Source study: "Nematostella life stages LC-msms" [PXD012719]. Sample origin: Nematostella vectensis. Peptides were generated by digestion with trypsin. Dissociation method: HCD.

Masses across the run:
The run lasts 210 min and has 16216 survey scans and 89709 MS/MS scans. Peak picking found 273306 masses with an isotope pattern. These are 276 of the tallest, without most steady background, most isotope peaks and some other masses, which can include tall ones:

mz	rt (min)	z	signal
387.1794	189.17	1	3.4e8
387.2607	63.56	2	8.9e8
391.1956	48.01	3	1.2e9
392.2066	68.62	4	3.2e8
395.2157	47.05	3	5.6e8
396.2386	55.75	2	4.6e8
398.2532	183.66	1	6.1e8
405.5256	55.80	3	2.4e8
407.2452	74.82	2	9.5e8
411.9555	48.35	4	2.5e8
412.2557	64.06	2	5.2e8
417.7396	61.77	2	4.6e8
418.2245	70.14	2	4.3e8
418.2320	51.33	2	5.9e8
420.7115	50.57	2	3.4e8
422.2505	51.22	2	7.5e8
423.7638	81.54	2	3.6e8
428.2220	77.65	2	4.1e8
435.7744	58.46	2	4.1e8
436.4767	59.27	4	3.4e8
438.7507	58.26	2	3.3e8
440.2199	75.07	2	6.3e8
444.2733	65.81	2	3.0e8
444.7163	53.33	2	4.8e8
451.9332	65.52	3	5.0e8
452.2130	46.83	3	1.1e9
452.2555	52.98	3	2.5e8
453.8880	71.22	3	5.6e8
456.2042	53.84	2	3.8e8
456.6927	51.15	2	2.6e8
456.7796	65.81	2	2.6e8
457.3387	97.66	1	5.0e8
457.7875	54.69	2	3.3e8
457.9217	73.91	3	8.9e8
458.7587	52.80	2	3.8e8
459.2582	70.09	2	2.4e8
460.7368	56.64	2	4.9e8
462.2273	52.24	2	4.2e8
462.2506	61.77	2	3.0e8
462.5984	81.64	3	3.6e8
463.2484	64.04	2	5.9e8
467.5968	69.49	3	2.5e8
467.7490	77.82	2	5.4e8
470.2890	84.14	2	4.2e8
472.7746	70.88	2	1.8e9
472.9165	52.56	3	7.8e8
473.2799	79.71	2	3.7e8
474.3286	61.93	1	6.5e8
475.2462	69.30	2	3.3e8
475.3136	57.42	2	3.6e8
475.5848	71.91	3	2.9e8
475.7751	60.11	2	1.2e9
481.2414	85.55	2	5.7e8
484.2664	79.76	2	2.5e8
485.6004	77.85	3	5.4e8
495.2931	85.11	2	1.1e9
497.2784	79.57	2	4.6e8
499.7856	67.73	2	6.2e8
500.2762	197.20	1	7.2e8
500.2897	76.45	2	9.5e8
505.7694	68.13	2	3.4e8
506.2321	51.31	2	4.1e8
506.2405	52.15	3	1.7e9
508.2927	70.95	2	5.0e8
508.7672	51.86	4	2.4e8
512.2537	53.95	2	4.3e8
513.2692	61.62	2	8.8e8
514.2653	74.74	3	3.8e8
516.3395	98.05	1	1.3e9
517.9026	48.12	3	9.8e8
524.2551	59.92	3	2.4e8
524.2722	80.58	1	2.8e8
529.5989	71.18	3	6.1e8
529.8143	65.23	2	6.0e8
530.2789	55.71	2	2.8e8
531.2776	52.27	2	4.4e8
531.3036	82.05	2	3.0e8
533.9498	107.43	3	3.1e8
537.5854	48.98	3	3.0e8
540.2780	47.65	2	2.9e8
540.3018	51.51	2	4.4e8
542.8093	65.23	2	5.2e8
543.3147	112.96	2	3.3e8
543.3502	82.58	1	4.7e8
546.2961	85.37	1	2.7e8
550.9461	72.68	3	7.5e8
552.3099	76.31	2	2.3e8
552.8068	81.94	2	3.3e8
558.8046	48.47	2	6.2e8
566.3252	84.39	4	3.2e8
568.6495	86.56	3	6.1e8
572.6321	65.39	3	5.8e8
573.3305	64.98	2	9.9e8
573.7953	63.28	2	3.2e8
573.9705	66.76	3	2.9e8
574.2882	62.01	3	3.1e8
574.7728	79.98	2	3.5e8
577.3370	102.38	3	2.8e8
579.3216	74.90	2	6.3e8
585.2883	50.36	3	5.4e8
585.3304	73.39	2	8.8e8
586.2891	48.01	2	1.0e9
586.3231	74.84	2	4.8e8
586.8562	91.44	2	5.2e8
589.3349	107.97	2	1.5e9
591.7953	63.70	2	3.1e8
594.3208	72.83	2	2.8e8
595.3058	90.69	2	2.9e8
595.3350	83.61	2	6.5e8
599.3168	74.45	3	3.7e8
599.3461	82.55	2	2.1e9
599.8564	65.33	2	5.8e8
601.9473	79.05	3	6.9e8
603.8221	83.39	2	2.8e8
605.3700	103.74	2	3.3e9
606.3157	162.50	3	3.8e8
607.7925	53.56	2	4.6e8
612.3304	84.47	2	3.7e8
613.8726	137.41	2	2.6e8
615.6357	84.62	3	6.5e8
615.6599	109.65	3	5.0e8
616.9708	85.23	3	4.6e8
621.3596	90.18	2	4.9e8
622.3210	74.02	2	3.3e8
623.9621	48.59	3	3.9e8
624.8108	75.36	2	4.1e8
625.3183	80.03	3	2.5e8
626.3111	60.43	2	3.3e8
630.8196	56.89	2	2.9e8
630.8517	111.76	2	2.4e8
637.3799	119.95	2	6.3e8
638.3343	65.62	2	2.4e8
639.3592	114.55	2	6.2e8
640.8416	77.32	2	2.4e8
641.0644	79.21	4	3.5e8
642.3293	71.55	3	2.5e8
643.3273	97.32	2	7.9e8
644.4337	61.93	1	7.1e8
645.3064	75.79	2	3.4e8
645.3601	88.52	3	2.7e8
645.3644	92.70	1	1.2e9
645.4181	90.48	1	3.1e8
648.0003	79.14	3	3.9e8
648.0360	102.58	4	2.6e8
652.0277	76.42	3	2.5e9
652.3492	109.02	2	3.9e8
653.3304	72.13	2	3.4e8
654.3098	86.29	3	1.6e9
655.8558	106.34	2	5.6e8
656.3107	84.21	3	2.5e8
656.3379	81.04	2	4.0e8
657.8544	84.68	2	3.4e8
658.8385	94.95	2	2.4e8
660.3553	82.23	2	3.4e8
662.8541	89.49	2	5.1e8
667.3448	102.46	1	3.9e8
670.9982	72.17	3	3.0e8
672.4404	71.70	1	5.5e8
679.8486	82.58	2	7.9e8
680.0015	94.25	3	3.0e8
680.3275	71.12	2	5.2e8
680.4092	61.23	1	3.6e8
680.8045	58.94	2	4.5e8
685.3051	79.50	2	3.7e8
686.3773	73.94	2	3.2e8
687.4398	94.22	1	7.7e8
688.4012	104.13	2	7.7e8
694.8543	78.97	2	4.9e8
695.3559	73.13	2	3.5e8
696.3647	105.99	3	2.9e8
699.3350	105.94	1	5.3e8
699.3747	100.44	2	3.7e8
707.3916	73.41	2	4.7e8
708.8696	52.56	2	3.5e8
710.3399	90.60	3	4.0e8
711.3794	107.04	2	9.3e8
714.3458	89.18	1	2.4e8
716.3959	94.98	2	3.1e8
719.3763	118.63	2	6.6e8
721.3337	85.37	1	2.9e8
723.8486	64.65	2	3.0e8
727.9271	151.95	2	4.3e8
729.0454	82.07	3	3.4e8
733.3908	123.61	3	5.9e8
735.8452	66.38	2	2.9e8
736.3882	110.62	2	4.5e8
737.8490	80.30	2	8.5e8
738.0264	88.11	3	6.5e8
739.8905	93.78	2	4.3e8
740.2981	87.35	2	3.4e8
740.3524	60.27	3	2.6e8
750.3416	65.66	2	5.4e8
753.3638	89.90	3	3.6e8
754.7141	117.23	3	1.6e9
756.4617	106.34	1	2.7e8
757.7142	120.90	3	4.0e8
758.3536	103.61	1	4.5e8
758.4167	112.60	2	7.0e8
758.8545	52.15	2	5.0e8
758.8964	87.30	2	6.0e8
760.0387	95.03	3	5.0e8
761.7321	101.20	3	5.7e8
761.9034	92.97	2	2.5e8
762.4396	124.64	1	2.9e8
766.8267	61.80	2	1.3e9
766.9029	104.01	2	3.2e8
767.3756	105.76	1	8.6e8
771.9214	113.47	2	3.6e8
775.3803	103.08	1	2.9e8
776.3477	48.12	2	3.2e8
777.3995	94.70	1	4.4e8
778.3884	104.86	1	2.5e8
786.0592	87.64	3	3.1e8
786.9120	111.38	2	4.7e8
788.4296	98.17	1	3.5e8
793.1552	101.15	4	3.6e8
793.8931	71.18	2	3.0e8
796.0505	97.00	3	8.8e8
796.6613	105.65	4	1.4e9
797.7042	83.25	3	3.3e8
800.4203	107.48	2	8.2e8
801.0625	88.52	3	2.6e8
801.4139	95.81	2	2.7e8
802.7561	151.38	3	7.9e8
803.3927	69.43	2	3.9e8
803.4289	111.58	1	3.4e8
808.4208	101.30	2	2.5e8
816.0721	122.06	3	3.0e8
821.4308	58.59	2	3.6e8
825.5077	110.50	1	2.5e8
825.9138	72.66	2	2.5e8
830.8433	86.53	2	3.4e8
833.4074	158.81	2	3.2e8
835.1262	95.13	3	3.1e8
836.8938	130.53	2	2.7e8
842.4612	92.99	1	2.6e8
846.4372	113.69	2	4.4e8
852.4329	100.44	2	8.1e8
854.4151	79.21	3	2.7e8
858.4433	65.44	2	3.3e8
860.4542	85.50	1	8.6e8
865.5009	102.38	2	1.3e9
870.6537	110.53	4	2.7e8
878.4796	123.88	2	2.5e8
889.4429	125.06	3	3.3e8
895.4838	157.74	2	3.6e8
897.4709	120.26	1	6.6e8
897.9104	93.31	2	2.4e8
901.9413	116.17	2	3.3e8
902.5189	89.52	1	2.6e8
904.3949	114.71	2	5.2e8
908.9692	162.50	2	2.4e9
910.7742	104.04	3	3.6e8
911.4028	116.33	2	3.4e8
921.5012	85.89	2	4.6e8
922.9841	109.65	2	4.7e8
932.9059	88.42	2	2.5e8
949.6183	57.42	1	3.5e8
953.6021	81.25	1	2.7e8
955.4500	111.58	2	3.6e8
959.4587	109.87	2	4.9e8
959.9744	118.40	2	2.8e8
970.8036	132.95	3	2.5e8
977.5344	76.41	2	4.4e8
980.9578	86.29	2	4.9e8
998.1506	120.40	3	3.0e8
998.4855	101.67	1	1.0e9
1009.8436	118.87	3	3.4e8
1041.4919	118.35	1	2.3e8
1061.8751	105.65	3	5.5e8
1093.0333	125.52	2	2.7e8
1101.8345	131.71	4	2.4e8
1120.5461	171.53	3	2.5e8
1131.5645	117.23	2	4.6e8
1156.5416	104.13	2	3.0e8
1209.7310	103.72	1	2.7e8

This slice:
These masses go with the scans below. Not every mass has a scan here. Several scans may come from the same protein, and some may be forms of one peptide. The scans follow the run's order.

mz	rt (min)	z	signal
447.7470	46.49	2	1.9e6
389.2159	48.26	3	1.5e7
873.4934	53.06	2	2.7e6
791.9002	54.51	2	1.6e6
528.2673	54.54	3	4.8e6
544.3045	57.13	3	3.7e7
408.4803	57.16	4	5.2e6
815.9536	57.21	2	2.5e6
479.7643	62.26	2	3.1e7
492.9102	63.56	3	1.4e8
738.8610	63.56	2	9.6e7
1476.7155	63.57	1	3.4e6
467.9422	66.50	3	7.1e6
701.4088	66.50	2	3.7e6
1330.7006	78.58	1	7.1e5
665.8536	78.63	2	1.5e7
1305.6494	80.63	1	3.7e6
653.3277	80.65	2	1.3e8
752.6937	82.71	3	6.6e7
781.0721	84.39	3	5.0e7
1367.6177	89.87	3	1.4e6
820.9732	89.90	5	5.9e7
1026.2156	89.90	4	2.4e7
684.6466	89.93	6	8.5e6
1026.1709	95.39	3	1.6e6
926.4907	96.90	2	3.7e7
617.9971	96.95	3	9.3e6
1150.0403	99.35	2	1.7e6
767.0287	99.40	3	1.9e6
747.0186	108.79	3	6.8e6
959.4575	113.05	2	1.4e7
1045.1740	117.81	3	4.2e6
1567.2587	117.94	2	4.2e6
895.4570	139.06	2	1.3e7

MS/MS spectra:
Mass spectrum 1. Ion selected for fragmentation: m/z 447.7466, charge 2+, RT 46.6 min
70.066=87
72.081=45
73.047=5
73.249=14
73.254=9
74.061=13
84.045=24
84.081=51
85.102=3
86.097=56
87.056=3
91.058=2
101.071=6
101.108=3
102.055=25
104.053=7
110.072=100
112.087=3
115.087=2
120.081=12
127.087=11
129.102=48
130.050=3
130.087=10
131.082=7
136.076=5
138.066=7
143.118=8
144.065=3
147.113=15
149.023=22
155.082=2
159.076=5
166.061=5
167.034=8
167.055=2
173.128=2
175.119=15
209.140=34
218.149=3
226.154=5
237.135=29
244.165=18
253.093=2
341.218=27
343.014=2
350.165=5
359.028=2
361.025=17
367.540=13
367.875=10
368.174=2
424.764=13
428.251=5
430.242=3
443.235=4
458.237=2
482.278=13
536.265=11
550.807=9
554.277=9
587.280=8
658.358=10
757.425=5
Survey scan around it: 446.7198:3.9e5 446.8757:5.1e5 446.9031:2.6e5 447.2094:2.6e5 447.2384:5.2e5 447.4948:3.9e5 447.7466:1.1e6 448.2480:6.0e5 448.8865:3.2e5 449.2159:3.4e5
Annotation: imm. P = 70.066, imm. V = 72.081, imm. K-NH3 = 84.081, imm. K = 101.108, imm. M = 104.053, imm. H = 110.072, y1-H2O = 129.102, y1-NH3 = 130.087, y1 = 147.113, a2 = 209.140, y2-H2O = 226.154, b2 = 237.135, y2 = 244.165, y3 = 341.218, b3-H2O = 350.165, b3 = 368.174, y4 = 428.251, b5-H2O = 536.265, b5 = 554.277, y6 = 658.358, y7 = 757.425
Assignment: HVMVSPPK - very strong

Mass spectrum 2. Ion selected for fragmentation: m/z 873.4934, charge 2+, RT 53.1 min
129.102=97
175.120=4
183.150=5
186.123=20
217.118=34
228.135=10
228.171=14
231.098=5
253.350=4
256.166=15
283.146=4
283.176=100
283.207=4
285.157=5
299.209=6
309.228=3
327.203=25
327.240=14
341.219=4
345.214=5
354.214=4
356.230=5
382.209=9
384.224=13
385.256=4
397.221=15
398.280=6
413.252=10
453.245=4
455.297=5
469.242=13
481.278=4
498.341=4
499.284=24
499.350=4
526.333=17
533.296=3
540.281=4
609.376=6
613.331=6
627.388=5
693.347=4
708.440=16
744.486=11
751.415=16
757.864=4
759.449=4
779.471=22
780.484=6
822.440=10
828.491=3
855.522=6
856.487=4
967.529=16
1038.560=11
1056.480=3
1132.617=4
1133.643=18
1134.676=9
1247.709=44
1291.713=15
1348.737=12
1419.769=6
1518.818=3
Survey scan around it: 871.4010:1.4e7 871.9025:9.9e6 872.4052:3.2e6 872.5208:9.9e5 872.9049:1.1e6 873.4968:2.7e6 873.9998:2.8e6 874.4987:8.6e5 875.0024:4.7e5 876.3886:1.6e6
Annotation: int GK = 186.123, y2 = 217.118, int VAG = 228.135, b2 = 228.171, int PGK = 283.176, int KVA = 299.209, b3-H2O = 309.228, y3-H2O = 327.203, b3 = 327.240, y3 = 345.214, int KVAG = 356.230, y4-H2O = 384.224, int NPGK = 397.221, b4 = 398.280, b5 = 455.297, int PTGVN = 469.242, y5-H2O = 481.278, y5 = 499.284, b7 = 609.376, y6 = 613.331, b8 = 708.440, y8-H2O = 751.415, b9 = 779.471, y10 = 967.529, y11 = 1038.560, b14 = 1247.709, y14 = 1291.713, y15 = 1348.737, y16 = 1419.769, y17 = 1518.818
Assignment: VKVAGPGVAPTGVNPGKPT - strong

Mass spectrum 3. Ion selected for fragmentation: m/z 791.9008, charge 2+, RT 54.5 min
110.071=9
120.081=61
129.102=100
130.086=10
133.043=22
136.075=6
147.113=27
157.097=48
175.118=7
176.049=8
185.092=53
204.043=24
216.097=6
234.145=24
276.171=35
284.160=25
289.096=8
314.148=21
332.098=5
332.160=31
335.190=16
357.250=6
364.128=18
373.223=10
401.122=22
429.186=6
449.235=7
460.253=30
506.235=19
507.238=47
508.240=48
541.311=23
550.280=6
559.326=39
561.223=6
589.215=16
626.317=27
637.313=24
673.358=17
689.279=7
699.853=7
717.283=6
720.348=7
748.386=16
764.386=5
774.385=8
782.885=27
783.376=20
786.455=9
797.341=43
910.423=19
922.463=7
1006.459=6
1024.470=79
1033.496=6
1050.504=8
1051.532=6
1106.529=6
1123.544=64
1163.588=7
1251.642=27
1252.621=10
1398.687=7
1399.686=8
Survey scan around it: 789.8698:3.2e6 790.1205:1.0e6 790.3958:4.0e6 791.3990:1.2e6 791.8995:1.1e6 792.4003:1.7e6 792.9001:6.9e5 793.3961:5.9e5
Annotation: imm. F = 120.081, y1-H2O = 129.102, y1-NH3 = 130.086, imm. C(cam) = 133.043, y1 = 147.113, a2 = 157.097, b2 = 185.092, int TN = 216.097, y2 = 234.145, int FK = 276.171, b3-H2O = 314.148, b3 = 332.160, y3 = 335.190, int PFK = 373.223, y4 = 449.235, b4 = 460.253, b5-H2O = 541.311, y5 = 550.280, b5 = 559.326, y11++ = 626.317, y6 = 637.313, b6 = 673.358, y12++ = 699.853, y13++ = 748.386, parent-H2O++ = 782.885, parent-NH3++ = 783.376, b7 = 786.455, y7 = 797.341, y8 = 910.423, y9-H2O = 1006.459, y9 = 1024.470, b9 = 1033.496, y10-NH3 = 1106.529, y10 = 1123.544, y11 = 1251.642, y12 = 1398.687, y12 iso1 = 1399.686
Assignment: SPFKVNIC(cam)STNTSK - very strong

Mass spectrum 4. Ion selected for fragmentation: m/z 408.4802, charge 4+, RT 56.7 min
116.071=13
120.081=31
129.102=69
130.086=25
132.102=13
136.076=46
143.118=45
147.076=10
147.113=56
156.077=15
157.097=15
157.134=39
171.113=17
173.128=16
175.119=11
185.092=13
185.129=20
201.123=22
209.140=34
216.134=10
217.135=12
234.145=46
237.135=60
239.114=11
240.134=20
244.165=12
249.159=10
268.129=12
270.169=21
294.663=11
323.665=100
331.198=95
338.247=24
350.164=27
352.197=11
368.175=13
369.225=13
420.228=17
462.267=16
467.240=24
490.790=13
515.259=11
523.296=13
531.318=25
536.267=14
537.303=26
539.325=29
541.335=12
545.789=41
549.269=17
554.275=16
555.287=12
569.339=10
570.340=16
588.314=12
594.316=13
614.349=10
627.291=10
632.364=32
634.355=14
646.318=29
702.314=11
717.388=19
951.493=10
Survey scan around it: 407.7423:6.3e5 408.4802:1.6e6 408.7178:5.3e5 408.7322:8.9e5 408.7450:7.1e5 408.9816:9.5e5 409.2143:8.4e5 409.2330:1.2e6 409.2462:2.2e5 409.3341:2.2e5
Against scan 1, the neutral mass is about 736.41 Da heavier. Shared peaks include that scan's b2, b3, b5 and y1.
Annotation: y1-H2O = 129.102, y1-NH3 = 130.086, y1 = 147.113, y3-H2O++ = 157.097, a2 = 209.140, y2-H2O = 216.134, y2 = 234.145, b2 = 237.135, y3 = 331.198, b3-H2O = 350.164, b3 = 368.175, b4 = 467.240, y9++ = 490.790, b5-H2O = 536.267, int PPKVD = 537.303, y5 = 541.335, b10++ = 545.789, b5 = 554.275, b11++ = 594.316, y12++ = 632.364, int PPKVDP = 634.355
Assignment: HVMVSPPKVDPIPSK - very strong

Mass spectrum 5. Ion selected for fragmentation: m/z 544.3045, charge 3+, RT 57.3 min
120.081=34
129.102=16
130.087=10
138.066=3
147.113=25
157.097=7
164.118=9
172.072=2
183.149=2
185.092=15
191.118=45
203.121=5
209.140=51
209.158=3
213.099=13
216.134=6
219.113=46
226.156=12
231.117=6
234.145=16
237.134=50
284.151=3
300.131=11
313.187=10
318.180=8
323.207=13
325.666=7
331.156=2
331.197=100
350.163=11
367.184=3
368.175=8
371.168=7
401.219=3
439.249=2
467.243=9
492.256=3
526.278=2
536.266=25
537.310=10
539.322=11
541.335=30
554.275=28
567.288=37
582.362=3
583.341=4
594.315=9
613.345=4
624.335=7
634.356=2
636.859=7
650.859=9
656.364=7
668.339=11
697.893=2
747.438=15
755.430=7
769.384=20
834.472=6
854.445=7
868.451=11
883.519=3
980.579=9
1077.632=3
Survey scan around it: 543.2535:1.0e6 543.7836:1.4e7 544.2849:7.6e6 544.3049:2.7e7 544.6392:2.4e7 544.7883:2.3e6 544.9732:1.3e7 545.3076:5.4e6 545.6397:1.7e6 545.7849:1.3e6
The same neutral mass as scan 4, in a different charge state. Shared peaks include that scan's b3, b4, b5, b11++, y1, y2, y3 and y5.
Annotation: y1-H2O = 129.102, y1-NH3 = 130.087, y1 = 147.113, y3-H2O++ = 157.097, int SP = 185.092, int VM-CO = 203.121, a2 = 209.140, y2-H2O = 216.134, int PK = 226.156, int VM = 231.117, y2 = 234.145, b2 = 237.134, y3-H2O = 313.187, int PPK = 323.207, y3 = 331.197, b3-H2O = 350.163, b3 = 368.175, a4 = 439.249, b4 = 467.243, a5 = 526.278, b5-H2O = 536.266, y10++ = 539.322, y5 = 541.335, b5 = 554.275, b11++ = 594.315, int PPKVDP = 634.356, b12++ = 650.859, y6 = 656.364, y13++ = 697.893, y7 = 755.430, y8 = 883.519, y9 = 980.579, y10 = 1077.632
Assignment: HVMVSPPKVDPIPSK - very strong

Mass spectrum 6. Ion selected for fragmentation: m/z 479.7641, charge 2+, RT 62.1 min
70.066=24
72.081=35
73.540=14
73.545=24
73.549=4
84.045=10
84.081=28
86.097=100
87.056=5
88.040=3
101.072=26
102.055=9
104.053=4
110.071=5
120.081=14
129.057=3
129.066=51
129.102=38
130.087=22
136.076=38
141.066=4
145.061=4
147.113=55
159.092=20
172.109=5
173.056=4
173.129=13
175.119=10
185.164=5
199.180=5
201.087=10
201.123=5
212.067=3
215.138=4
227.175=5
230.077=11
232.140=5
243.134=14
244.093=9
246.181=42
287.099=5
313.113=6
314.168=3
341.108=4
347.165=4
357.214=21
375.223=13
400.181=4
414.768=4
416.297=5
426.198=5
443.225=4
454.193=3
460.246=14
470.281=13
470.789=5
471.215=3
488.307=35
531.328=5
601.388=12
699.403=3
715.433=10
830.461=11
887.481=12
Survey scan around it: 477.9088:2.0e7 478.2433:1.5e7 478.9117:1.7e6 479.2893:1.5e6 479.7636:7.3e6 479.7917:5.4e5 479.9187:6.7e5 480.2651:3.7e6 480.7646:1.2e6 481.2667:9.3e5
Annotation: imm. V = 72.081, imm. E-H2O = 84.045, imm. K-NH3 = 84.081, imm. L/I = 86.097, imm. N = 87.056, imm. D = 88.040, a2 = 101.072, imm. E = 102.055, b2 = 129.066, y1-H2O = 129.102, y1-NH3 = 130.087, int GD-CO = 145.061, y1 = 147.113, int GD = 173.056, int LL-CO = 199.180, int LE-CO = 215.138, int LL = 227.175, int DN = 230.077, int LE = 243.134, b3 = 244.093, y2 = 246.181, int GDN = 287.099, b4-NH3 = 341.108, y3-H2O = 357.214, y3 = 375.223, int GDNL = 400.181, a5 = 443.225, b5-NH3 = 454.193, b5 = 471.215, y4 = 488.307, y5 = 601.388, y6 = 715.433, y7 = 830.461, y8 = 887.481
Assignment: AGDNLLEVK - very strong

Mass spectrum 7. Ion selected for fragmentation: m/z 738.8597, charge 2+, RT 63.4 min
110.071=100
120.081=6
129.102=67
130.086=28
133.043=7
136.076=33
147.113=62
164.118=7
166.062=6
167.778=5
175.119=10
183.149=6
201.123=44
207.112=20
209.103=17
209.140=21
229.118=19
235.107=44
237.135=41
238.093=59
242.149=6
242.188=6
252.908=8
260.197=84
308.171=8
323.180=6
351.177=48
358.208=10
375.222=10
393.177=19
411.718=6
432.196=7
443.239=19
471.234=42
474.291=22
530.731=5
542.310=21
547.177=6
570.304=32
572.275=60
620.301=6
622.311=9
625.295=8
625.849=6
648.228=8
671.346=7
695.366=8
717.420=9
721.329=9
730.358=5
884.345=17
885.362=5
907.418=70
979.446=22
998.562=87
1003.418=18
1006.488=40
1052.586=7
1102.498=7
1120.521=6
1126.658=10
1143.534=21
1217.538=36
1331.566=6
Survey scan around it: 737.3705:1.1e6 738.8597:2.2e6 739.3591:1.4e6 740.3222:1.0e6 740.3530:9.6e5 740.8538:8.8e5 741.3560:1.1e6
Annotation: imm. H = 110.071, y1-H2O = 129.102, y1-NH3 = 130.086, imm. C(cam) = 133.043, imm. Y = 136.076, y1 = 147.113, int VT = 201.123, a2 = 207.112, int VH-CO = 209.140, int DI = 229.118, b2 = 235.107, int VH = 237.135, y2 = 260.197, int AVH = 308.171, y3 = 375.222, a4 = 443.239, b4 = 471.234, y4 = 474.291, a5 = 542.310, b5 = 570.304, y10++ = 572.275, b6 = 671.346, y8 = 907.418, b9 = 1003.418, y9 = 1006.488, b10 = 1102.498, y10 = 1143.534, b11 = 1217.538
Assignment: YAVHVTC(cam)GDVDIK - very strong

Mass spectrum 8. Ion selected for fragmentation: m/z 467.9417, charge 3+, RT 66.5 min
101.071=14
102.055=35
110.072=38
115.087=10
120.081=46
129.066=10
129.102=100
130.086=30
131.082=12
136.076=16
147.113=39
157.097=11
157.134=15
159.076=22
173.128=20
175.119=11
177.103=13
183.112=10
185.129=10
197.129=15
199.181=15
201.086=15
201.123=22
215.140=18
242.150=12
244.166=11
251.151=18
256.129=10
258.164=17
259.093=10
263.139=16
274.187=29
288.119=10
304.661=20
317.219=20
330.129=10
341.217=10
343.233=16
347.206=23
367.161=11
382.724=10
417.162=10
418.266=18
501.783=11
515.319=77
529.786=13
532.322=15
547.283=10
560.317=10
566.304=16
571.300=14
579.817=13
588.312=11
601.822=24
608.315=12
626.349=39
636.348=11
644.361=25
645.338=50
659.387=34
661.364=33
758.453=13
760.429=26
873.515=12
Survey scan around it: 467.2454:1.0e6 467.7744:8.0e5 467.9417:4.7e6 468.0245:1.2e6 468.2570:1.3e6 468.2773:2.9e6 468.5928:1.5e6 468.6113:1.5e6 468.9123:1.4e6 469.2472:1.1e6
Annotation: imm. E = 102.055, imm. F = 120.081, y1-H2O = 129.102, y1-NH3 = 130.086, y1 = 147.113, y4-NH3++ = 201.123, int PTG = 256.129, y5++ = 258.164, y3 = 317.219, y4 = 418.266, y5 = 515.319, y6-H2O = 626.349, y6 = 644.361, b7 = 659.387, b8 = 758.453
Assignment: VKVFGAGVEPTGLK - strong

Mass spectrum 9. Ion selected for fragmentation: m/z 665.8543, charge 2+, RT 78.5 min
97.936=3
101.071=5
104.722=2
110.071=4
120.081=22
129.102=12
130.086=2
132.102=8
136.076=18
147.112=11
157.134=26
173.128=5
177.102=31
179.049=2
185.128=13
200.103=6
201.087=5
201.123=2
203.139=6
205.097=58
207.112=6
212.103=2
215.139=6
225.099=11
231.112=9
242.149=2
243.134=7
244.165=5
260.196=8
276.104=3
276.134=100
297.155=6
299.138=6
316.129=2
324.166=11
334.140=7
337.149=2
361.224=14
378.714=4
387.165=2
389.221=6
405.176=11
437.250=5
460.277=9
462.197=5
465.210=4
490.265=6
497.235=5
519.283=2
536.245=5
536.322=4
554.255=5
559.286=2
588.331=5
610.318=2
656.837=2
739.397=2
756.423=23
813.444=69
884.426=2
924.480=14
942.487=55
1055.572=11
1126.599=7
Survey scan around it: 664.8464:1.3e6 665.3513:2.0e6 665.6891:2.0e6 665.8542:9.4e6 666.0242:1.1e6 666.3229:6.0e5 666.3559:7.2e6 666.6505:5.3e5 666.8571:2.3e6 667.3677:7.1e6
Annotation: imm. Q = 101.071, imm. F = 120.081, y1-H2O = 129.102, y1-NH3 = 130.086, y1 = 147.112, int AI-CO = 157.134, a2 = 177.102, int AI = 185.128, int AQ = 200.103, int AE = 201.087, b2 = 205.097, int IE-CO = 215.139, int IE = 243.134, y2 = 260.196, b3 = 276.134, int PAQ = 297.155, a4 = 361.224, y7++ = 378.714, b4 = 389.221, y4 = 460.277, int PAQAE = 497.235, y10-H2O++ = 519.283, y5 = 588.331, int PAQAEI = 610.318, y7-NH3 = 739.397, y7 = 756.423, y8 = 813.444, y9-H2O = 924.480, y10 = 1055.572, y11 = 1126.599
Assignment: GFAIEGPAQAEIK - very strong

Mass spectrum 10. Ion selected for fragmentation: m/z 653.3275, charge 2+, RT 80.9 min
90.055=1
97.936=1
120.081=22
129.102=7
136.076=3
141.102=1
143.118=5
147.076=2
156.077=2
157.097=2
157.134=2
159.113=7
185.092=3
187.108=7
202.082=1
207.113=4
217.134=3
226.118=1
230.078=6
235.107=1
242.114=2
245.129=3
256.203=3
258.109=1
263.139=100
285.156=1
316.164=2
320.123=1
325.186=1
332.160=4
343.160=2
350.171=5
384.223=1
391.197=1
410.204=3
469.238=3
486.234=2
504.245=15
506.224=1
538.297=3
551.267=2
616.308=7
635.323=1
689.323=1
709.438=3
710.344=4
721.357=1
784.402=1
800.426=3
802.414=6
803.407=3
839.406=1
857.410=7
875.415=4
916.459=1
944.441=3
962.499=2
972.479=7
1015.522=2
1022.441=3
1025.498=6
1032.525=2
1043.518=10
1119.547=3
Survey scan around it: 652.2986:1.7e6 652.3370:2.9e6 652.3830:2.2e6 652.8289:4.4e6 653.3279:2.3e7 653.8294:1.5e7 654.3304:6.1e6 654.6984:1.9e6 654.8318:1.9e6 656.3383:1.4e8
Annotation: imm. F = 120.081, int SP-CO = 157.097, a2 = 159.113, int SP = 185.092, b2 = 187.108, int SF-CO = 207.113, int APG = 226.118, int SF = 235.107, int PGS = 242.114, y2-H2O = 245.129, y2 = 263.139, b3-H2O = 316.164, int FGD = 320.123, y3-H2O = 332.160, y3 = 350.171, b4 = 391.197, int PAPGS = 410.204, y5-H2O = 486.234, y5 = 504.245, b5 = 506.224, y11-H2O++ = 551.267, b6-H2O = 616.308, b8-H2O = 784.402, y8 = 800.426, b8 = 802.414, y10 = 972.479, a11 = 1015.522, b11-H2O = 1025.498, b11 = 1043.518, y11 = 1119.547
Assignment: VSFGDKPAPGSPF - very strong

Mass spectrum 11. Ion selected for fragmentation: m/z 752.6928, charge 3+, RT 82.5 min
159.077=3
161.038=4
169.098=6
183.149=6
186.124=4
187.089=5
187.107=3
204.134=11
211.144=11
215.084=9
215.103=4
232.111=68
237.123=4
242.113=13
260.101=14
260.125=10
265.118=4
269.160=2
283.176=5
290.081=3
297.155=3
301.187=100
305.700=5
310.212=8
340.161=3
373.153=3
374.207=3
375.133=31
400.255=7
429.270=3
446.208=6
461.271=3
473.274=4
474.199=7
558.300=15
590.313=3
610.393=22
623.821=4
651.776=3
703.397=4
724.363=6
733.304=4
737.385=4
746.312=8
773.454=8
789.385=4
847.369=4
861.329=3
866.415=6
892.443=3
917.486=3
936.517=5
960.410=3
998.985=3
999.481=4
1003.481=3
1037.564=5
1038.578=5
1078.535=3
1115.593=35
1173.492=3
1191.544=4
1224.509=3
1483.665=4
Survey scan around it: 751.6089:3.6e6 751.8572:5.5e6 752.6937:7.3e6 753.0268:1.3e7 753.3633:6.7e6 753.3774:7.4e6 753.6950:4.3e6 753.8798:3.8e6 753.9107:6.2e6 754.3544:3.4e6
Annotation: int PL-CO = 183.149, y2-H2O = 186.124, y2-NH3 = 187.107, y2 = 204.134, int PL = 211.144, int VD = 215.103, a2 = 232.111, int TY-CO = 237.123, int TY = 265.118, y3-H2O = 283.176, int C(cam)E = 290.081, y3 = 301.187, y6++ = 305.700, int PLV = 310.212, int YPL = 374.207, b3 = 375.133, y4 = 400.255, a4 = 446.208, int YPLV = 473.274, b4 = 474.199, y6 = 610.393, b12-H2O++ = 651.776, b13-H2O++ = 733.304, y7 = 773.454, y8 = 936.517, y18++ = 998.985, y18++ iso1 = 999.481, y9 = 1037.564
Assignment: C(cam)VDVGDGKC(cam)EVTYYPLVPGK - very strong

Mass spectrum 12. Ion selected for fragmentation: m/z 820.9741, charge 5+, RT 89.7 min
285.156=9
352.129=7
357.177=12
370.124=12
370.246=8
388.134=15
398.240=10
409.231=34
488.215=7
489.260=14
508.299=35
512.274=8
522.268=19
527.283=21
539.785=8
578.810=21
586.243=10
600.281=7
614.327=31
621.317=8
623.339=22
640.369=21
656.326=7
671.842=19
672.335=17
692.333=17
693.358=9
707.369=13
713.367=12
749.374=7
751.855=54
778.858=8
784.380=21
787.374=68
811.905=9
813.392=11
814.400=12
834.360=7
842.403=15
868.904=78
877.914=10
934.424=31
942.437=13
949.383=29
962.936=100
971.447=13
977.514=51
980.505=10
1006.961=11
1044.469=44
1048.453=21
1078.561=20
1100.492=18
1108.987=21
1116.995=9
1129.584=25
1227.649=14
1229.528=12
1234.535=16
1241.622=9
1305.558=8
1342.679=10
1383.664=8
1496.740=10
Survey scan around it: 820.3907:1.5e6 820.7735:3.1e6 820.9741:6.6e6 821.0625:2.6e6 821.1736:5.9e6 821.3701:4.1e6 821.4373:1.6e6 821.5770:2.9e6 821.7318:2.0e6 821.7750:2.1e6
Annotation: int EEE-H2O = 370.124, int EEE = 388.134, y3 = 409.231, y8++ = 489.260, y4 = 508.299, y9++ = 539.785, int PVKC(cam)D = 600.281, y10++ = 621.317, b6 = 656.326, y11++ = 671.842, b12++ = 692.333, int PVKC(cam)DI = 713.367, y12++ = 751.855, y13-NH3++ = 778.858, b7 = 784.380, y13++ = 787.374, b14++ = 813.392, y14++ = 868.904, b15++ = 877.914, y15++ = 934.424, b16++ = 942.437, y16++ = 962.936, y8 = 977.514, b9 = 980.505, b17++ = 1006.961, y17++ = 1044.469, y9 = 1078.561, y18++ = 1108.987, b19++ = 1116.995, y20-NH3++ = 1229.528, y10 = 1241.622, y11 = 1342.679, b12 = 1383.664, b13 = 1496.740
Assignment: VVDDLNQPVKC(cam)DIEEEEYGMYAC(cam)TYTPEKDVPHR with an M+1 precursor - very strong

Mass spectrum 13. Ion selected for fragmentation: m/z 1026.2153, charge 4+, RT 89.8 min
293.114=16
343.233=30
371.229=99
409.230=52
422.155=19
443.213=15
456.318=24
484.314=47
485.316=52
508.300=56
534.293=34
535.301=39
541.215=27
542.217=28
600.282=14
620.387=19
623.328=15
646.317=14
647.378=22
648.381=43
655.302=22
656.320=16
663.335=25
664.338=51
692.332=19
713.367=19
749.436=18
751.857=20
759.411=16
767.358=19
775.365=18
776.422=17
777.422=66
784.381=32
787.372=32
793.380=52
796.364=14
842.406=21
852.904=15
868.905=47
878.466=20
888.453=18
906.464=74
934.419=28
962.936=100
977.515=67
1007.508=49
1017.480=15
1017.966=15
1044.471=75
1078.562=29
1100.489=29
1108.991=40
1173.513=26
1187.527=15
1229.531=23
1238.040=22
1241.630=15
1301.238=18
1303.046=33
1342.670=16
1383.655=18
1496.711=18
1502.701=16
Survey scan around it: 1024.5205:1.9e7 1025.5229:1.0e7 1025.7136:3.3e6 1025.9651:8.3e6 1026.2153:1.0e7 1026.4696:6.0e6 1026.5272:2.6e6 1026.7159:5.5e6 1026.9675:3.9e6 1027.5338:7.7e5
Annotation: int EY = 293.114, y3 = 409.230, int EEY = 422.155, int VDDL = 443.213, y4 = 508.300, int PVKC(cam)D = 600.282, y5 = 623.328, b6 = 656.320, y11-NH3++ = 663.335, b12++ = 692.332, int PVKC(cam)DI = 713.367, y12++ = 751.857, b7-NH3 = 767.358, b7 = 784.381, y13++ = 787.372, y14++ = 868.905, y15++ = 934.419, y16++ = 962.936, y8 = 977.515, y17++ = 1044.471, y9 = 1078.562, y18-NH3++ = 1100.489, y18++ = 1108.991, y19++ = 1173.513, y20-NH3++ = 1229.531, y20++ = 1238.040, y10 = 1241.630, y32+++ = 1301.238, y11 = 1342.670, b12 = 1383.655, y12 = 1502.701
Assignment: VVDDLNQPVKC(cam)DIEEEEYGMYAC(cam)TYTPEKDVPHR with an M+2 precursor - very strong

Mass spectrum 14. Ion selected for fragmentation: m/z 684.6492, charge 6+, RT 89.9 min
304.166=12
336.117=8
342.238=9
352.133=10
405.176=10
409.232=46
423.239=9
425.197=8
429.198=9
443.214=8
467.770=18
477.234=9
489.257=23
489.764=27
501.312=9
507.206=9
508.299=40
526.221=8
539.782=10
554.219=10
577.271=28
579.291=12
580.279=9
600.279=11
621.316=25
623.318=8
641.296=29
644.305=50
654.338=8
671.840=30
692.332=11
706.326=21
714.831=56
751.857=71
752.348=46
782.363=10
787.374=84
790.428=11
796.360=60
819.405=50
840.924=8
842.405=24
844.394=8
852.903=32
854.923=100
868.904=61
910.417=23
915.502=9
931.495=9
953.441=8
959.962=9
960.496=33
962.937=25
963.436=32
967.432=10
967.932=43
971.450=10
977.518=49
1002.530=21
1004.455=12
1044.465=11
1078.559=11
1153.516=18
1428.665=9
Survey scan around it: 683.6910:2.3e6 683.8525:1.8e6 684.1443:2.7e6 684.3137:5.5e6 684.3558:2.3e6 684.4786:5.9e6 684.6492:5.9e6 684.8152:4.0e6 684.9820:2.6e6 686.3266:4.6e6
Annotation: int YGM = 352.133, y3 = 409.232, b4 = 429.198, int VDDL = 443.214, y8++ = 489.257, y4 = 508.299, y9++ = 539.782, int PVKC(cam)D = 600.279, y10++ = 621.316, y5 = 623.318, y11++ = 671.840, b12++ = 692.332, y12++ = 751.857, y13++ = 787.374, y14++ = 868.904, y8-NH3 = 960.496, y16++ = 962.937, y16++ iso1 = 963.436, y8 = 977.518, y17++ = 1044.465, y9 = 1078.559
Assignment: VVDDLNQPVKC(cam)DIEEEEYGMYAC(cam)TYTPEKDVPHR with an M+3 precursor - strong

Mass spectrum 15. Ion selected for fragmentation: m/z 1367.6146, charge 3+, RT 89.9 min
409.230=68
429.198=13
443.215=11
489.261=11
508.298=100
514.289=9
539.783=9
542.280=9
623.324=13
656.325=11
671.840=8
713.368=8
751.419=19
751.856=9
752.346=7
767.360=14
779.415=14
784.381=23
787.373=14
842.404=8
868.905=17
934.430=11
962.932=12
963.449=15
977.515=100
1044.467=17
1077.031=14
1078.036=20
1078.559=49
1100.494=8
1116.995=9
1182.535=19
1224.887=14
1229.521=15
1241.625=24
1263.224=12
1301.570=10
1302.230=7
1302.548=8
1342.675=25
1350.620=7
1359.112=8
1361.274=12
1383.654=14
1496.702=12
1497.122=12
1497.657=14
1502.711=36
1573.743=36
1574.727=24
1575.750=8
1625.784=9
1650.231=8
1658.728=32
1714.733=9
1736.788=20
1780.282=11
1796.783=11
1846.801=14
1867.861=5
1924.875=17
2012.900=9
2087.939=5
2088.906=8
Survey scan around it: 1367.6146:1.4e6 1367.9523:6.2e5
Annotation: y3 = 409.230, b4 = 429.198, int VDDL = 443.215, y8++ = 489.261, y4 = 508.298, a5 = 514.289, y9++ = 539.783, b5 = 542.280, y5 = 623.324, b6 = 656.325, y11++ = 671.840, int PVKC(cam)DI = 713.368, y6 = 751.419, y12++ = 751.856, b7-NH3 = 767.360, b7 = 784.381, y13++ = 787.373, y14++ = 868.905, y15++ = 934.430, y16++ = 962.932, y8 = 977.515, y17++ = 1044.467, y9 = 1078.559, b19++ = 1116.995, y20-NH3++ = 1229.521, y10 = 1241.625, y21++ = 1302.548, y11 = 1342.675, parent-H2O+++ = 1361.274, b12 = 1383.654, y12 = 1502.711, y13 = 1573.743, b14 = 1625.784, y27-NH3++ = 1650.231, y27++ = 1658.728, y14 = 1736.788, b30++ = 1796.783, y15 = 1867.861, y16 = 1924.875, b17 = 2012.900, y17 = 2087.939
Assignment: VVDDLNQPVKC(cam)DIEEEEYGMYAC(cam)TYTPEKDVPHR with an M+1 precursor - very strong

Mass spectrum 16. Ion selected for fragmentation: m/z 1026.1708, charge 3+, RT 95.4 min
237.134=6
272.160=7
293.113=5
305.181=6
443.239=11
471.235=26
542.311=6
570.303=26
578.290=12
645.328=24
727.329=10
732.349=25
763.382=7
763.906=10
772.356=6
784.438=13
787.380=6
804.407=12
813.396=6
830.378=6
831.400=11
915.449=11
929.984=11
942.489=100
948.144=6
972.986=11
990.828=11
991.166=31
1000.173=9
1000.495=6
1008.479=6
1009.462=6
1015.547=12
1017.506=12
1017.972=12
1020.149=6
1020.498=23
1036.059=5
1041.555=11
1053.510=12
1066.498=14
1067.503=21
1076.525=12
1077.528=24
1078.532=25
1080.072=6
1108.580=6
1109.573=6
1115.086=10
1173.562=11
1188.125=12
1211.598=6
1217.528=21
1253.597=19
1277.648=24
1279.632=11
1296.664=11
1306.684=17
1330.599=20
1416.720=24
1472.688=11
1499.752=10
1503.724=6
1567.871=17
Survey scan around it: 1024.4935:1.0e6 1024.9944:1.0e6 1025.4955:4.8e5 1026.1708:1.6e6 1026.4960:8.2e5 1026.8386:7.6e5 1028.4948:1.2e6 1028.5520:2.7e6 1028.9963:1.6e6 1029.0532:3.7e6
Annotation: int VH = 237.134, y3 = 305.181, a4 = 443.239, b4 = 471.235, a5 = 542.311, b5 = 570.303, y12-NH3++ = 578.290, y7 = 645.328, y8 = 732.349, b15++ = 830.378, y18++ = 929.984, y10 = 942.489, b18-NH3++ = 1009.462, b18++ = 1017.972, parent-NH3+++ = 1020.149, y11 = 1041.555, b19++ = 1067.503, b11 = 1217.528, y24++ = 1253.597, b12 = 1330.599, y14 = 1416.720, y15 = 1503.724
Assignment: YAVHVTC(cam)GDVDIKNSPFMVPISPAGDASK with an M+1 precursor - strong

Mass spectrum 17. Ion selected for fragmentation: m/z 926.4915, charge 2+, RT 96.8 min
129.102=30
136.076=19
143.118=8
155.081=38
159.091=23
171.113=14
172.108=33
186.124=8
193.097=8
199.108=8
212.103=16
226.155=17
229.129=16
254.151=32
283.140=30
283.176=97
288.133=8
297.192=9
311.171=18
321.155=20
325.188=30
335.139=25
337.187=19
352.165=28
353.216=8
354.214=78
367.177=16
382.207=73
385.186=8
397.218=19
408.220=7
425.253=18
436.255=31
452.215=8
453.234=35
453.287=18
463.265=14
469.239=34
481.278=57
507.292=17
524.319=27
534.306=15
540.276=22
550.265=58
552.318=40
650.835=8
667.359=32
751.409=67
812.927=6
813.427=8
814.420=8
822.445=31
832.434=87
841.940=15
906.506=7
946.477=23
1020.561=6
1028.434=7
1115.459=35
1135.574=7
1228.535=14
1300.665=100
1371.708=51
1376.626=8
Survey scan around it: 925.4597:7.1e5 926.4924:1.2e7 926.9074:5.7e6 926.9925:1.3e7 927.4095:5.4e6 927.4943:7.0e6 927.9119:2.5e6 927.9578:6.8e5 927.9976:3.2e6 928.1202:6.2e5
Annotation: a2 = 143.118, imm. W = 159.091, b2 = 171.113, int GPG = 212.103, int PGV = 254.151, int AGPG = 283.140, int PGK = 283.176, a4 = 297.192, int VNP = 311.171, b4 = 325.188, y2 = 352.165, a5 = 354.214, int PTW-H2O = 367.177, b5 = 382.207, int PTW = 385.186, int NPGK = 397.218, b6-H2O = 463.265, int PTGVN = 469.239, b6 = 481.278, a7 = 524.319, b7-H2O = 534.306, y4 = 550.265, b7 = 552.318, y12++ = 650.835, int PGKPTW = 667.359, y16++ = 812.927, y16++ iso1 = 813.427, y7-H2O = 814.420, y7 = 832.434, b11 = 906.506, y8 = 946.477, y12 = 1300.665, y13 = 1371.708
Assignment: VAGPGVAPTGVNPGKPTWF - very strong

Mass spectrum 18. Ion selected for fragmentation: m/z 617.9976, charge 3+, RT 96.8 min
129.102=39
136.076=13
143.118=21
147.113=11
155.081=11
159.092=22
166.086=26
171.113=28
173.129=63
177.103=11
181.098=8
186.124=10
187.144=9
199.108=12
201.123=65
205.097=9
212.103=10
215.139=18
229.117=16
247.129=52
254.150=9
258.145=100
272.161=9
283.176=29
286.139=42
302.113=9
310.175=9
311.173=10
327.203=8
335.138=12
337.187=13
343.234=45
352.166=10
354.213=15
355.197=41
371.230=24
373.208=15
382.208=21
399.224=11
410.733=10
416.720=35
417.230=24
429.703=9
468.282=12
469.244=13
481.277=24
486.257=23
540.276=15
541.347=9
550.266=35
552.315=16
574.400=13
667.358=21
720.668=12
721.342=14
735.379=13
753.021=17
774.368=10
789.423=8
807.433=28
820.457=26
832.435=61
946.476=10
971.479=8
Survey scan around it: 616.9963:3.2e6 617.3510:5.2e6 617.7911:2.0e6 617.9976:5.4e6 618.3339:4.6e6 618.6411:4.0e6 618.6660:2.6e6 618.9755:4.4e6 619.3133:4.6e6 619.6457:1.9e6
Same neutral mass as scan 17, at another charge and at about the same time. The peaks in common include scan 17's b2, b5, b6, b7, y2, y4, y7 and y8.
Annotation: a2 = 143.118, imm. W = 159.092, y1 = 166.086, b2 = 171.113, int GPG = 212.103, int PGV = 254.150, int TGV = 258.145, int PGK = 283.176, int VNP = 311.173, int KPT = 327.203, y2 = 352.166, a5 = 354.213, int PTGV = 355.197, b5 = 382.208, y7++ = 416.720, int PTGVN = 469.244, b6 = 481.277, y4 = 550.266, b7 = 552.315, int PGKPTW = 667.358, y6 = 735.379, b10-H2O = 789.423, b10 = 807.433, y7 = 832.435, y8 = 946.476
Assignment: VAGPGVAPTGVNPGKPTWF - very strong

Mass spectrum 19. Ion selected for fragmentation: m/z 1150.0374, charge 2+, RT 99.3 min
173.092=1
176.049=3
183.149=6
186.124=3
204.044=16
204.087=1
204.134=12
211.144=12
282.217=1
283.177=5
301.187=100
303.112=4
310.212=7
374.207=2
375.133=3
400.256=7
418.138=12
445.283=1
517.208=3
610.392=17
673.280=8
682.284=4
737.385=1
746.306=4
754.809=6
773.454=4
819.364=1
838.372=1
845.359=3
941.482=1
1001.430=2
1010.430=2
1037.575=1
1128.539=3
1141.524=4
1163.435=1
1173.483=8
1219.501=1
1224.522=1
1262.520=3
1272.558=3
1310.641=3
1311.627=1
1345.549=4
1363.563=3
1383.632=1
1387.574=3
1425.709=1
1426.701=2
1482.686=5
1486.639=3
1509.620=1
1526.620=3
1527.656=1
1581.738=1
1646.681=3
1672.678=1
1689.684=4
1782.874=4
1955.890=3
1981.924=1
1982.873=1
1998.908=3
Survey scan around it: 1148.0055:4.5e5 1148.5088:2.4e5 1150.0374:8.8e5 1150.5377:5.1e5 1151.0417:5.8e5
Compared with scan 11, the neutral mass is about 43.00 Da heavier. Shared peaks include that scan's y2, y3, y4, y6, y7 and y9. Moved by the same mass: that scan's b3 to 418.138, b4 to 517.208.
Annotation: a1 = 176.049, int PL-CO = 183.149, y2-H2O = 186.124, b1 = 204.044, y2 = 204.134, int PL = 211.144, y3-H2O = 283.177, y3 = 301.187, b2 = 303.112, int PLV = 310.212, int YPL = 374.207, y4 = 400.256, b3 = 418.138, b4 = 517.208, y6 = 610.392, b12-H2O++ = 673.280, b12++ = 682.284, b13-H2O++ = 754.809, y7 = 773.454, y17++ = 941.482, y9 = 1037.575, parent-NH3++ = 1141.524, b10 = 1163.435, b11 = 1262.520, b12-H2O = 1345.549, b12 = 1363.563, y12 = 1425.709, y12 iso1 = 1426.701, b13 = 1526.620, b14-NH3 = 1672.678, b14 = 1689.684, y16 = 1782.874, b17 = 1998.908
Assignment: (carb)-C(cam)VDVGDGKC(cam)EVTYYPLVPGK - strong

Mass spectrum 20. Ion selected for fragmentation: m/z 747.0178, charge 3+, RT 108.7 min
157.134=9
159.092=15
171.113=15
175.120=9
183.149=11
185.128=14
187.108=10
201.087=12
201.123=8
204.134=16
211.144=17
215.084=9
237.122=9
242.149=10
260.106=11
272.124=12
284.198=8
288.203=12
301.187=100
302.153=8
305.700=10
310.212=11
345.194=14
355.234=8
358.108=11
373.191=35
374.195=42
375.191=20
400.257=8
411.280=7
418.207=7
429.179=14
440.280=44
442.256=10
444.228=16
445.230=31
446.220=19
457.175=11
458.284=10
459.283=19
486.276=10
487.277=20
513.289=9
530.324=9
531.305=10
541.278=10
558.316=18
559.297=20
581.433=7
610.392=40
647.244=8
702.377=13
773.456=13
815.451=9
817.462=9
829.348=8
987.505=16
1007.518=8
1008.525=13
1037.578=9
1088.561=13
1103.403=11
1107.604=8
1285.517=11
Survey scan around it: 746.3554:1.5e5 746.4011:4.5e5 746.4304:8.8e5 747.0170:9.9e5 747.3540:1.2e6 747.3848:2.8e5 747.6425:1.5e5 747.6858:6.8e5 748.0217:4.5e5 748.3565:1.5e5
Annotation: y2-NH3 = 187.108, y2 = 204.134, a2 = 215.084, int DVG = 272.124, y3 = 301.187, y6++ = 305.700, int PLV = 310.212, b3 = 358.108, y4 = 400.257, a4 = 429.179, b4 = 457.175, y6 = 610.392, y7 = 773.456, b12-H2O = 1285.517
Assignment: C(pyrocam)VDVGDGKC(cam)EVTYYPLVPGK - weak

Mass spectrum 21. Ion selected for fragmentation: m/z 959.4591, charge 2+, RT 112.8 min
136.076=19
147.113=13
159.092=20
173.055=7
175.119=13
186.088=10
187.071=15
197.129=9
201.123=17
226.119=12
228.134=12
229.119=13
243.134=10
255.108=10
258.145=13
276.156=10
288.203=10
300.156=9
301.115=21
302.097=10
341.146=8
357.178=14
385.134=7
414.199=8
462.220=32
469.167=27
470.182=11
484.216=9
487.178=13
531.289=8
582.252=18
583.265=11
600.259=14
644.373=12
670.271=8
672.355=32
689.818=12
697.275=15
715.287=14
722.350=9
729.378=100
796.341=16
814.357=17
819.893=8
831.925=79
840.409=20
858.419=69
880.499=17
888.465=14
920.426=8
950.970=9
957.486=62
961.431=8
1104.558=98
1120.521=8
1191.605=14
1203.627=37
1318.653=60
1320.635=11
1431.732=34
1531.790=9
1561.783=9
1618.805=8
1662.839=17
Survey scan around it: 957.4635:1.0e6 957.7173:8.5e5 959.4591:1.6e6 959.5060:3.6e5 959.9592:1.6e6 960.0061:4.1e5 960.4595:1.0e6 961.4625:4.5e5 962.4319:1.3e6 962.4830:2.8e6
Annotation: y1 = 147.113, int GD = 173.055, b3 = 186.088, int GE = 187.071, int LD-CO = 201.123, int LD = 229.119, int EL = 243.134, y2-H2O = 258.145, y2 = 276.156, int GEL = 300.156, b4 = 301.115, int DGE = 302.097, y4 = 462.220, b6-H2O = 469.167, b6 = 487.178, b7-H2O = 582.252, b7 = 600.259, y6 = 672.355, b8-H2O = 697.275, b8 = 715.287, y7 = 729.378, b9-H2O = 796.341, b9 = 814.357, y8-H2O = 840.409, y8 = 858.419, y9 = 957.486, b10 = 961.431, y10 = 1104.558, y11 = 1203.627, y12 = 1318.653, y13 = 1431.732
Assignment: GAGDGELDVFVEGPLGEEK - very strong

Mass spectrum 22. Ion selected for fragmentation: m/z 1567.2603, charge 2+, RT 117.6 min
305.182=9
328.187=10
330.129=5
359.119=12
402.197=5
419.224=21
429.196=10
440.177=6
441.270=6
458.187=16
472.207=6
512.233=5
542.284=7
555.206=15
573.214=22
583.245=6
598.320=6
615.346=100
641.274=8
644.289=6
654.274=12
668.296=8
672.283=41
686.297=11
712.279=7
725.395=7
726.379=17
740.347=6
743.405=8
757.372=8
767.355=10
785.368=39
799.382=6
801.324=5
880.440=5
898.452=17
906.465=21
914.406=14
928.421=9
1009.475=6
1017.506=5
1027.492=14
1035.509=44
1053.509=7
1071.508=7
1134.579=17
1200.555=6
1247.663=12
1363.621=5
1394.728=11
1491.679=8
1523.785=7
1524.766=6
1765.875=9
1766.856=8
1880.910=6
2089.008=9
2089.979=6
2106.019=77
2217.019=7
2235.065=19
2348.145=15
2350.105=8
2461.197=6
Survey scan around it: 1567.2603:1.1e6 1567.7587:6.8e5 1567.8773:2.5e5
Annotation: y3 = 305.182, int DVI = 328.187, int DVD = 330.129, b4 = 359.119, y4-NH3 = 402.197, y4 = 419.224, int DVDV = 429.196, b5-H2O = 440.177, int DVII = 441.270, b5 = 458.187, b6-H2O = 555.206, b6 = 573.214, int PQDNQ = 583.245, y6-NH3 = 598.320, y6 = 615.346, a7 = 644.289, b7-H2O = 654.274, b7 = 672.283, y7-H2O = 725.395, y7-NH3 = 726.379, y7 = 743.405, a8 = 757.372, b8-H2O = 767.355, b8 = 785.368, b9-H2O = 880.440, b9 = 898.452, y8 = 906.465, b10-H2O = 1009.475, y9-H2O = 1017.506, b10 = 1027.492, y9 = 1035.509, y18++ = 1053.509, y10 = 1134.579, y11 = 1247.663, y12 = 1394.728, y13 = 1523.785, y15 = 1765.875, y16 = 1880.910, y18 = 2106.019, y19 = 2235.065, y20 = 2348.145
Assignment: GGEDVDVIIEPQDNQEFLVEYQPVNTGK with an M+1 precursor - very strong

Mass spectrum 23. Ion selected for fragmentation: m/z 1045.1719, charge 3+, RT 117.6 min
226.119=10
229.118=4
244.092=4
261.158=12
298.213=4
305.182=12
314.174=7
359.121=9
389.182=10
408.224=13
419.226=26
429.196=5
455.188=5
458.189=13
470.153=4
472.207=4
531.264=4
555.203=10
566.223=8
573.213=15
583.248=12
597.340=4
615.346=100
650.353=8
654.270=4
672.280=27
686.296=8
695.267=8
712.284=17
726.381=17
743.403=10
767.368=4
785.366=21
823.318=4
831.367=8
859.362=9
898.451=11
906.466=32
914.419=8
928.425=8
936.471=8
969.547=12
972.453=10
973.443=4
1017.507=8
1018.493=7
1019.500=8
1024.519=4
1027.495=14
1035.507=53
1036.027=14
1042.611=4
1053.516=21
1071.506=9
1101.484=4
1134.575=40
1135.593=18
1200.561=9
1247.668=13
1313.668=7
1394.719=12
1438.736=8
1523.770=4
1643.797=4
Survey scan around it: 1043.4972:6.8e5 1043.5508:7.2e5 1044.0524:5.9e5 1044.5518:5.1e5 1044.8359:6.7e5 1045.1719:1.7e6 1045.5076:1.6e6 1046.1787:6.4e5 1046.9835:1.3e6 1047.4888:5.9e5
Annotation: int PQ = 226.119, int VE = 229.118, b3 = 244.092, int FL = 261.158, y3 = 305.182, b4 = 359.121, int YQP = 389.182, y4 = 419.226, int DVDV = 429.196, int PQDN = 455.188, b5 = 458.189, b6-H2O = 555.203, b6 = 573.213, int PQDNQ = 583.248, y6-H2O = 597.340, y6 = 615.346, b7-H2O = 654.270, b7 = 672.280, int PQDNQE = 712.284, y7-NH3 = 726.381, y7 = 743.403, b8 = 785.366, b9 = 898.451, y8 = 906.466, y9-H2O = 1017.507, y9-NH3 = 1018.493, y9-NH3 iso1 = 1019.500, b10 = 1027.495, y9 = 1035.507, y18++ = 1053.516, y10 = 1134.575, y11 = 1247.668, y12 = 1394.719, y13 = 1523.770
Assignment: GGEDVDVIIEPQDNQEFLVEYQPVNTGK with an M+1 precursor - very strong

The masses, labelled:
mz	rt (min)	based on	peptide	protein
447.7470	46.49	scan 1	HVMVSPPK	Calponin-homology (CH) domain-containing protein (A7RNL3)
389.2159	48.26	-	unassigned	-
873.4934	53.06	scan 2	VKVAGPGVAPTGVNPGKPT	Calponin-homology (CH) domain-containing protein (A7RNL3)
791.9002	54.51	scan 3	SPFKVNIC(cam)STNTSK	Calponin-homology (CH) domain-containing protein (A7RNL3)
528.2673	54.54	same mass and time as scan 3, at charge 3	SPFKVNIC(cam)STNTSK	Calponin-homology (CH) domain-containing protein (A7RNL3)
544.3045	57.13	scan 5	HVMVSPPKVDPIPSK	Calponin-homology (CH) domain-containing protein (A7RNL3)
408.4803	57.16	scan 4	HVMVSPPKVDPIPSK	Calponin-homology (CH) domain-containing protein (A7RNL3)
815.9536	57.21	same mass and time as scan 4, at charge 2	HVMVSPPKVDPIPSK	Calponin-homology (CH) domain-containing protein (A7RNL3)
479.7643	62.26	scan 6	AGDNLLEVK	Calponin-homology (CH) domain-containing protein (A7RNL3)
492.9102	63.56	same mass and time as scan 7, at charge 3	YAVHVTC(cam)GDVDIK	Calponin-homology (CH) domain-containing protein (A7RNL3)
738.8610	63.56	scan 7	YAVHVTC(cam)GDVDIK	Calponin-homology (CH) domain-containing protein (A7RNL3)
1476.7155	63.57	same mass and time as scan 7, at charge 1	YAVHVTC(cam)GDVDIK	Calponin-homology (CH) domain-containing protein (A7RNL3)
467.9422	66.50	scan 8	VKVFGAGVEPTGLK	Calponin-homology (CH) domain-containing protein (A7RNL3)
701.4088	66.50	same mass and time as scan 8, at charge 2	VKVFGAGVEPTGLK	Calponin-homology (CH) domain-containing protein (A7RNL3)
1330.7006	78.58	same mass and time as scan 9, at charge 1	GFAIEGPAQAEIK	Calponin-homology (CH) domain-containing protein (A7RNL3)
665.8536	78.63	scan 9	GFAIEGPAQAEIK	Calponin-homology (CH) domain-containing protein (A7RNL3)
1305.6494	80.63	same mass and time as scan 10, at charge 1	VSFGDKPAPGSPF	Calponin-homology (CH) domain-containing protein (A7RNL3)
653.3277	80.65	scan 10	VSFGDKPAPGSPF	Calponin-homology (CH) domain-containing protein (A7RNL3)
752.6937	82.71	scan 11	C(cam)VDVGDGKC(cam)EVTYYPLVPGK	Calponin-homology (CH) domain-containing protein (A7RNL3)
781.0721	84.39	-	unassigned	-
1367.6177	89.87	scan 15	VVDDLNQPVKC(cam)DIEEEEYGMYAC(cam)TYTPEKDVPHR with an M+1 precursor	Calponin-homology (CH) domain-containing protein (A7RNL3)
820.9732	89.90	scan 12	VVDDLNQPVKC(cam)DIEEEEYGMYAC(cam)TYTPEKDVPHR with an M+1 precursor	Calponin-homology (CH) domain-containing protein (A7RNL3)
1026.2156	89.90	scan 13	VVDDLNQPVKC(cam)DIEEEEYGMYAC(cam)TYTPEKDVPHR with an M+2 precursor	Calponin-homology (CH) domain-containing protein (A7RNL3)
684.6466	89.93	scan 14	VVDDLNQPVKC(cam)DIEEEEYGMYAC(cam)TYTPEKDVPHR with an M+3 precursor	Calponin-homology (CH) domain-containing protein (A7RNL3)
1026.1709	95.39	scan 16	YAVHVTC(cam)GDVDIKNSPFMVPISPAGDASK with an M+1 precursor	Calponin-homology (CH) domain-containing protein (A7RNL3)
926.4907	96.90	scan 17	VAGPGVAPTGVNPGKPTWF	Calponin-homology (CH) domain-containing protein (A7RNL3)
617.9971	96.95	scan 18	VAGPGVAPTGVNPGKPTWF	Calponin-homology (CH) domain-containing protein (A7RNL3)
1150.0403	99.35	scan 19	(carb)-C(cam)VDVGDGKC(cam)EVTYYPLVPGK	Calponin-homology (CH) domain-containing protein (A7RNL3)
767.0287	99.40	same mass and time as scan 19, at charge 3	(carb)-C(cam)VDVGDGKC(cam)EVTYYPLVPGK	Calponin-homology (CH) domain-containing protein (A7RNL3)
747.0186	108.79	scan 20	C(pyrocam)VDVGDGKC(cam)EVTYYPLVPGK (only a guess)	Calponin-homology (CH) domain-containing protein (A7RNL3), if the peptide is right
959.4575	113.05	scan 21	GAGDGELDVFVEGPLGEEK	Calponin-homology (CH) domain-containing protein (A7RNL3)
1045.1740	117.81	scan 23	GGEDVDVIIEPQDNQEFLVEYQPVNTGK with an M+1 precursor	Calponin-homology (CH) domain-containing protein (A7RNL3)
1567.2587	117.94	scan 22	GGEDVDVIIEPQDNQEFLVEYQPVNTGK with an M+1 precursor	Calponin-homology (CH) domain-containing protein (A7RNL3)
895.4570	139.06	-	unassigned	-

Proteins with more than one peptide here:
- Scans 1, 2, 3, 4, 5, 6, 7, 8, 9, 10, 11, 12, 13, 14, 15, 16, 17, 18, 19, 21, 22 and 23: 15 peptides of Calponin-homology (CH) domain-containing protein (NEMVEDRAFT_v1g239614, A7RNL3). These scans cover residues 852-879, 897-925, 938-956, 1039-1100, 1183-1196, 1316-1358, 1386-1406 and 1461-1473 of its 3367 residues. Scan 20 may belong here too.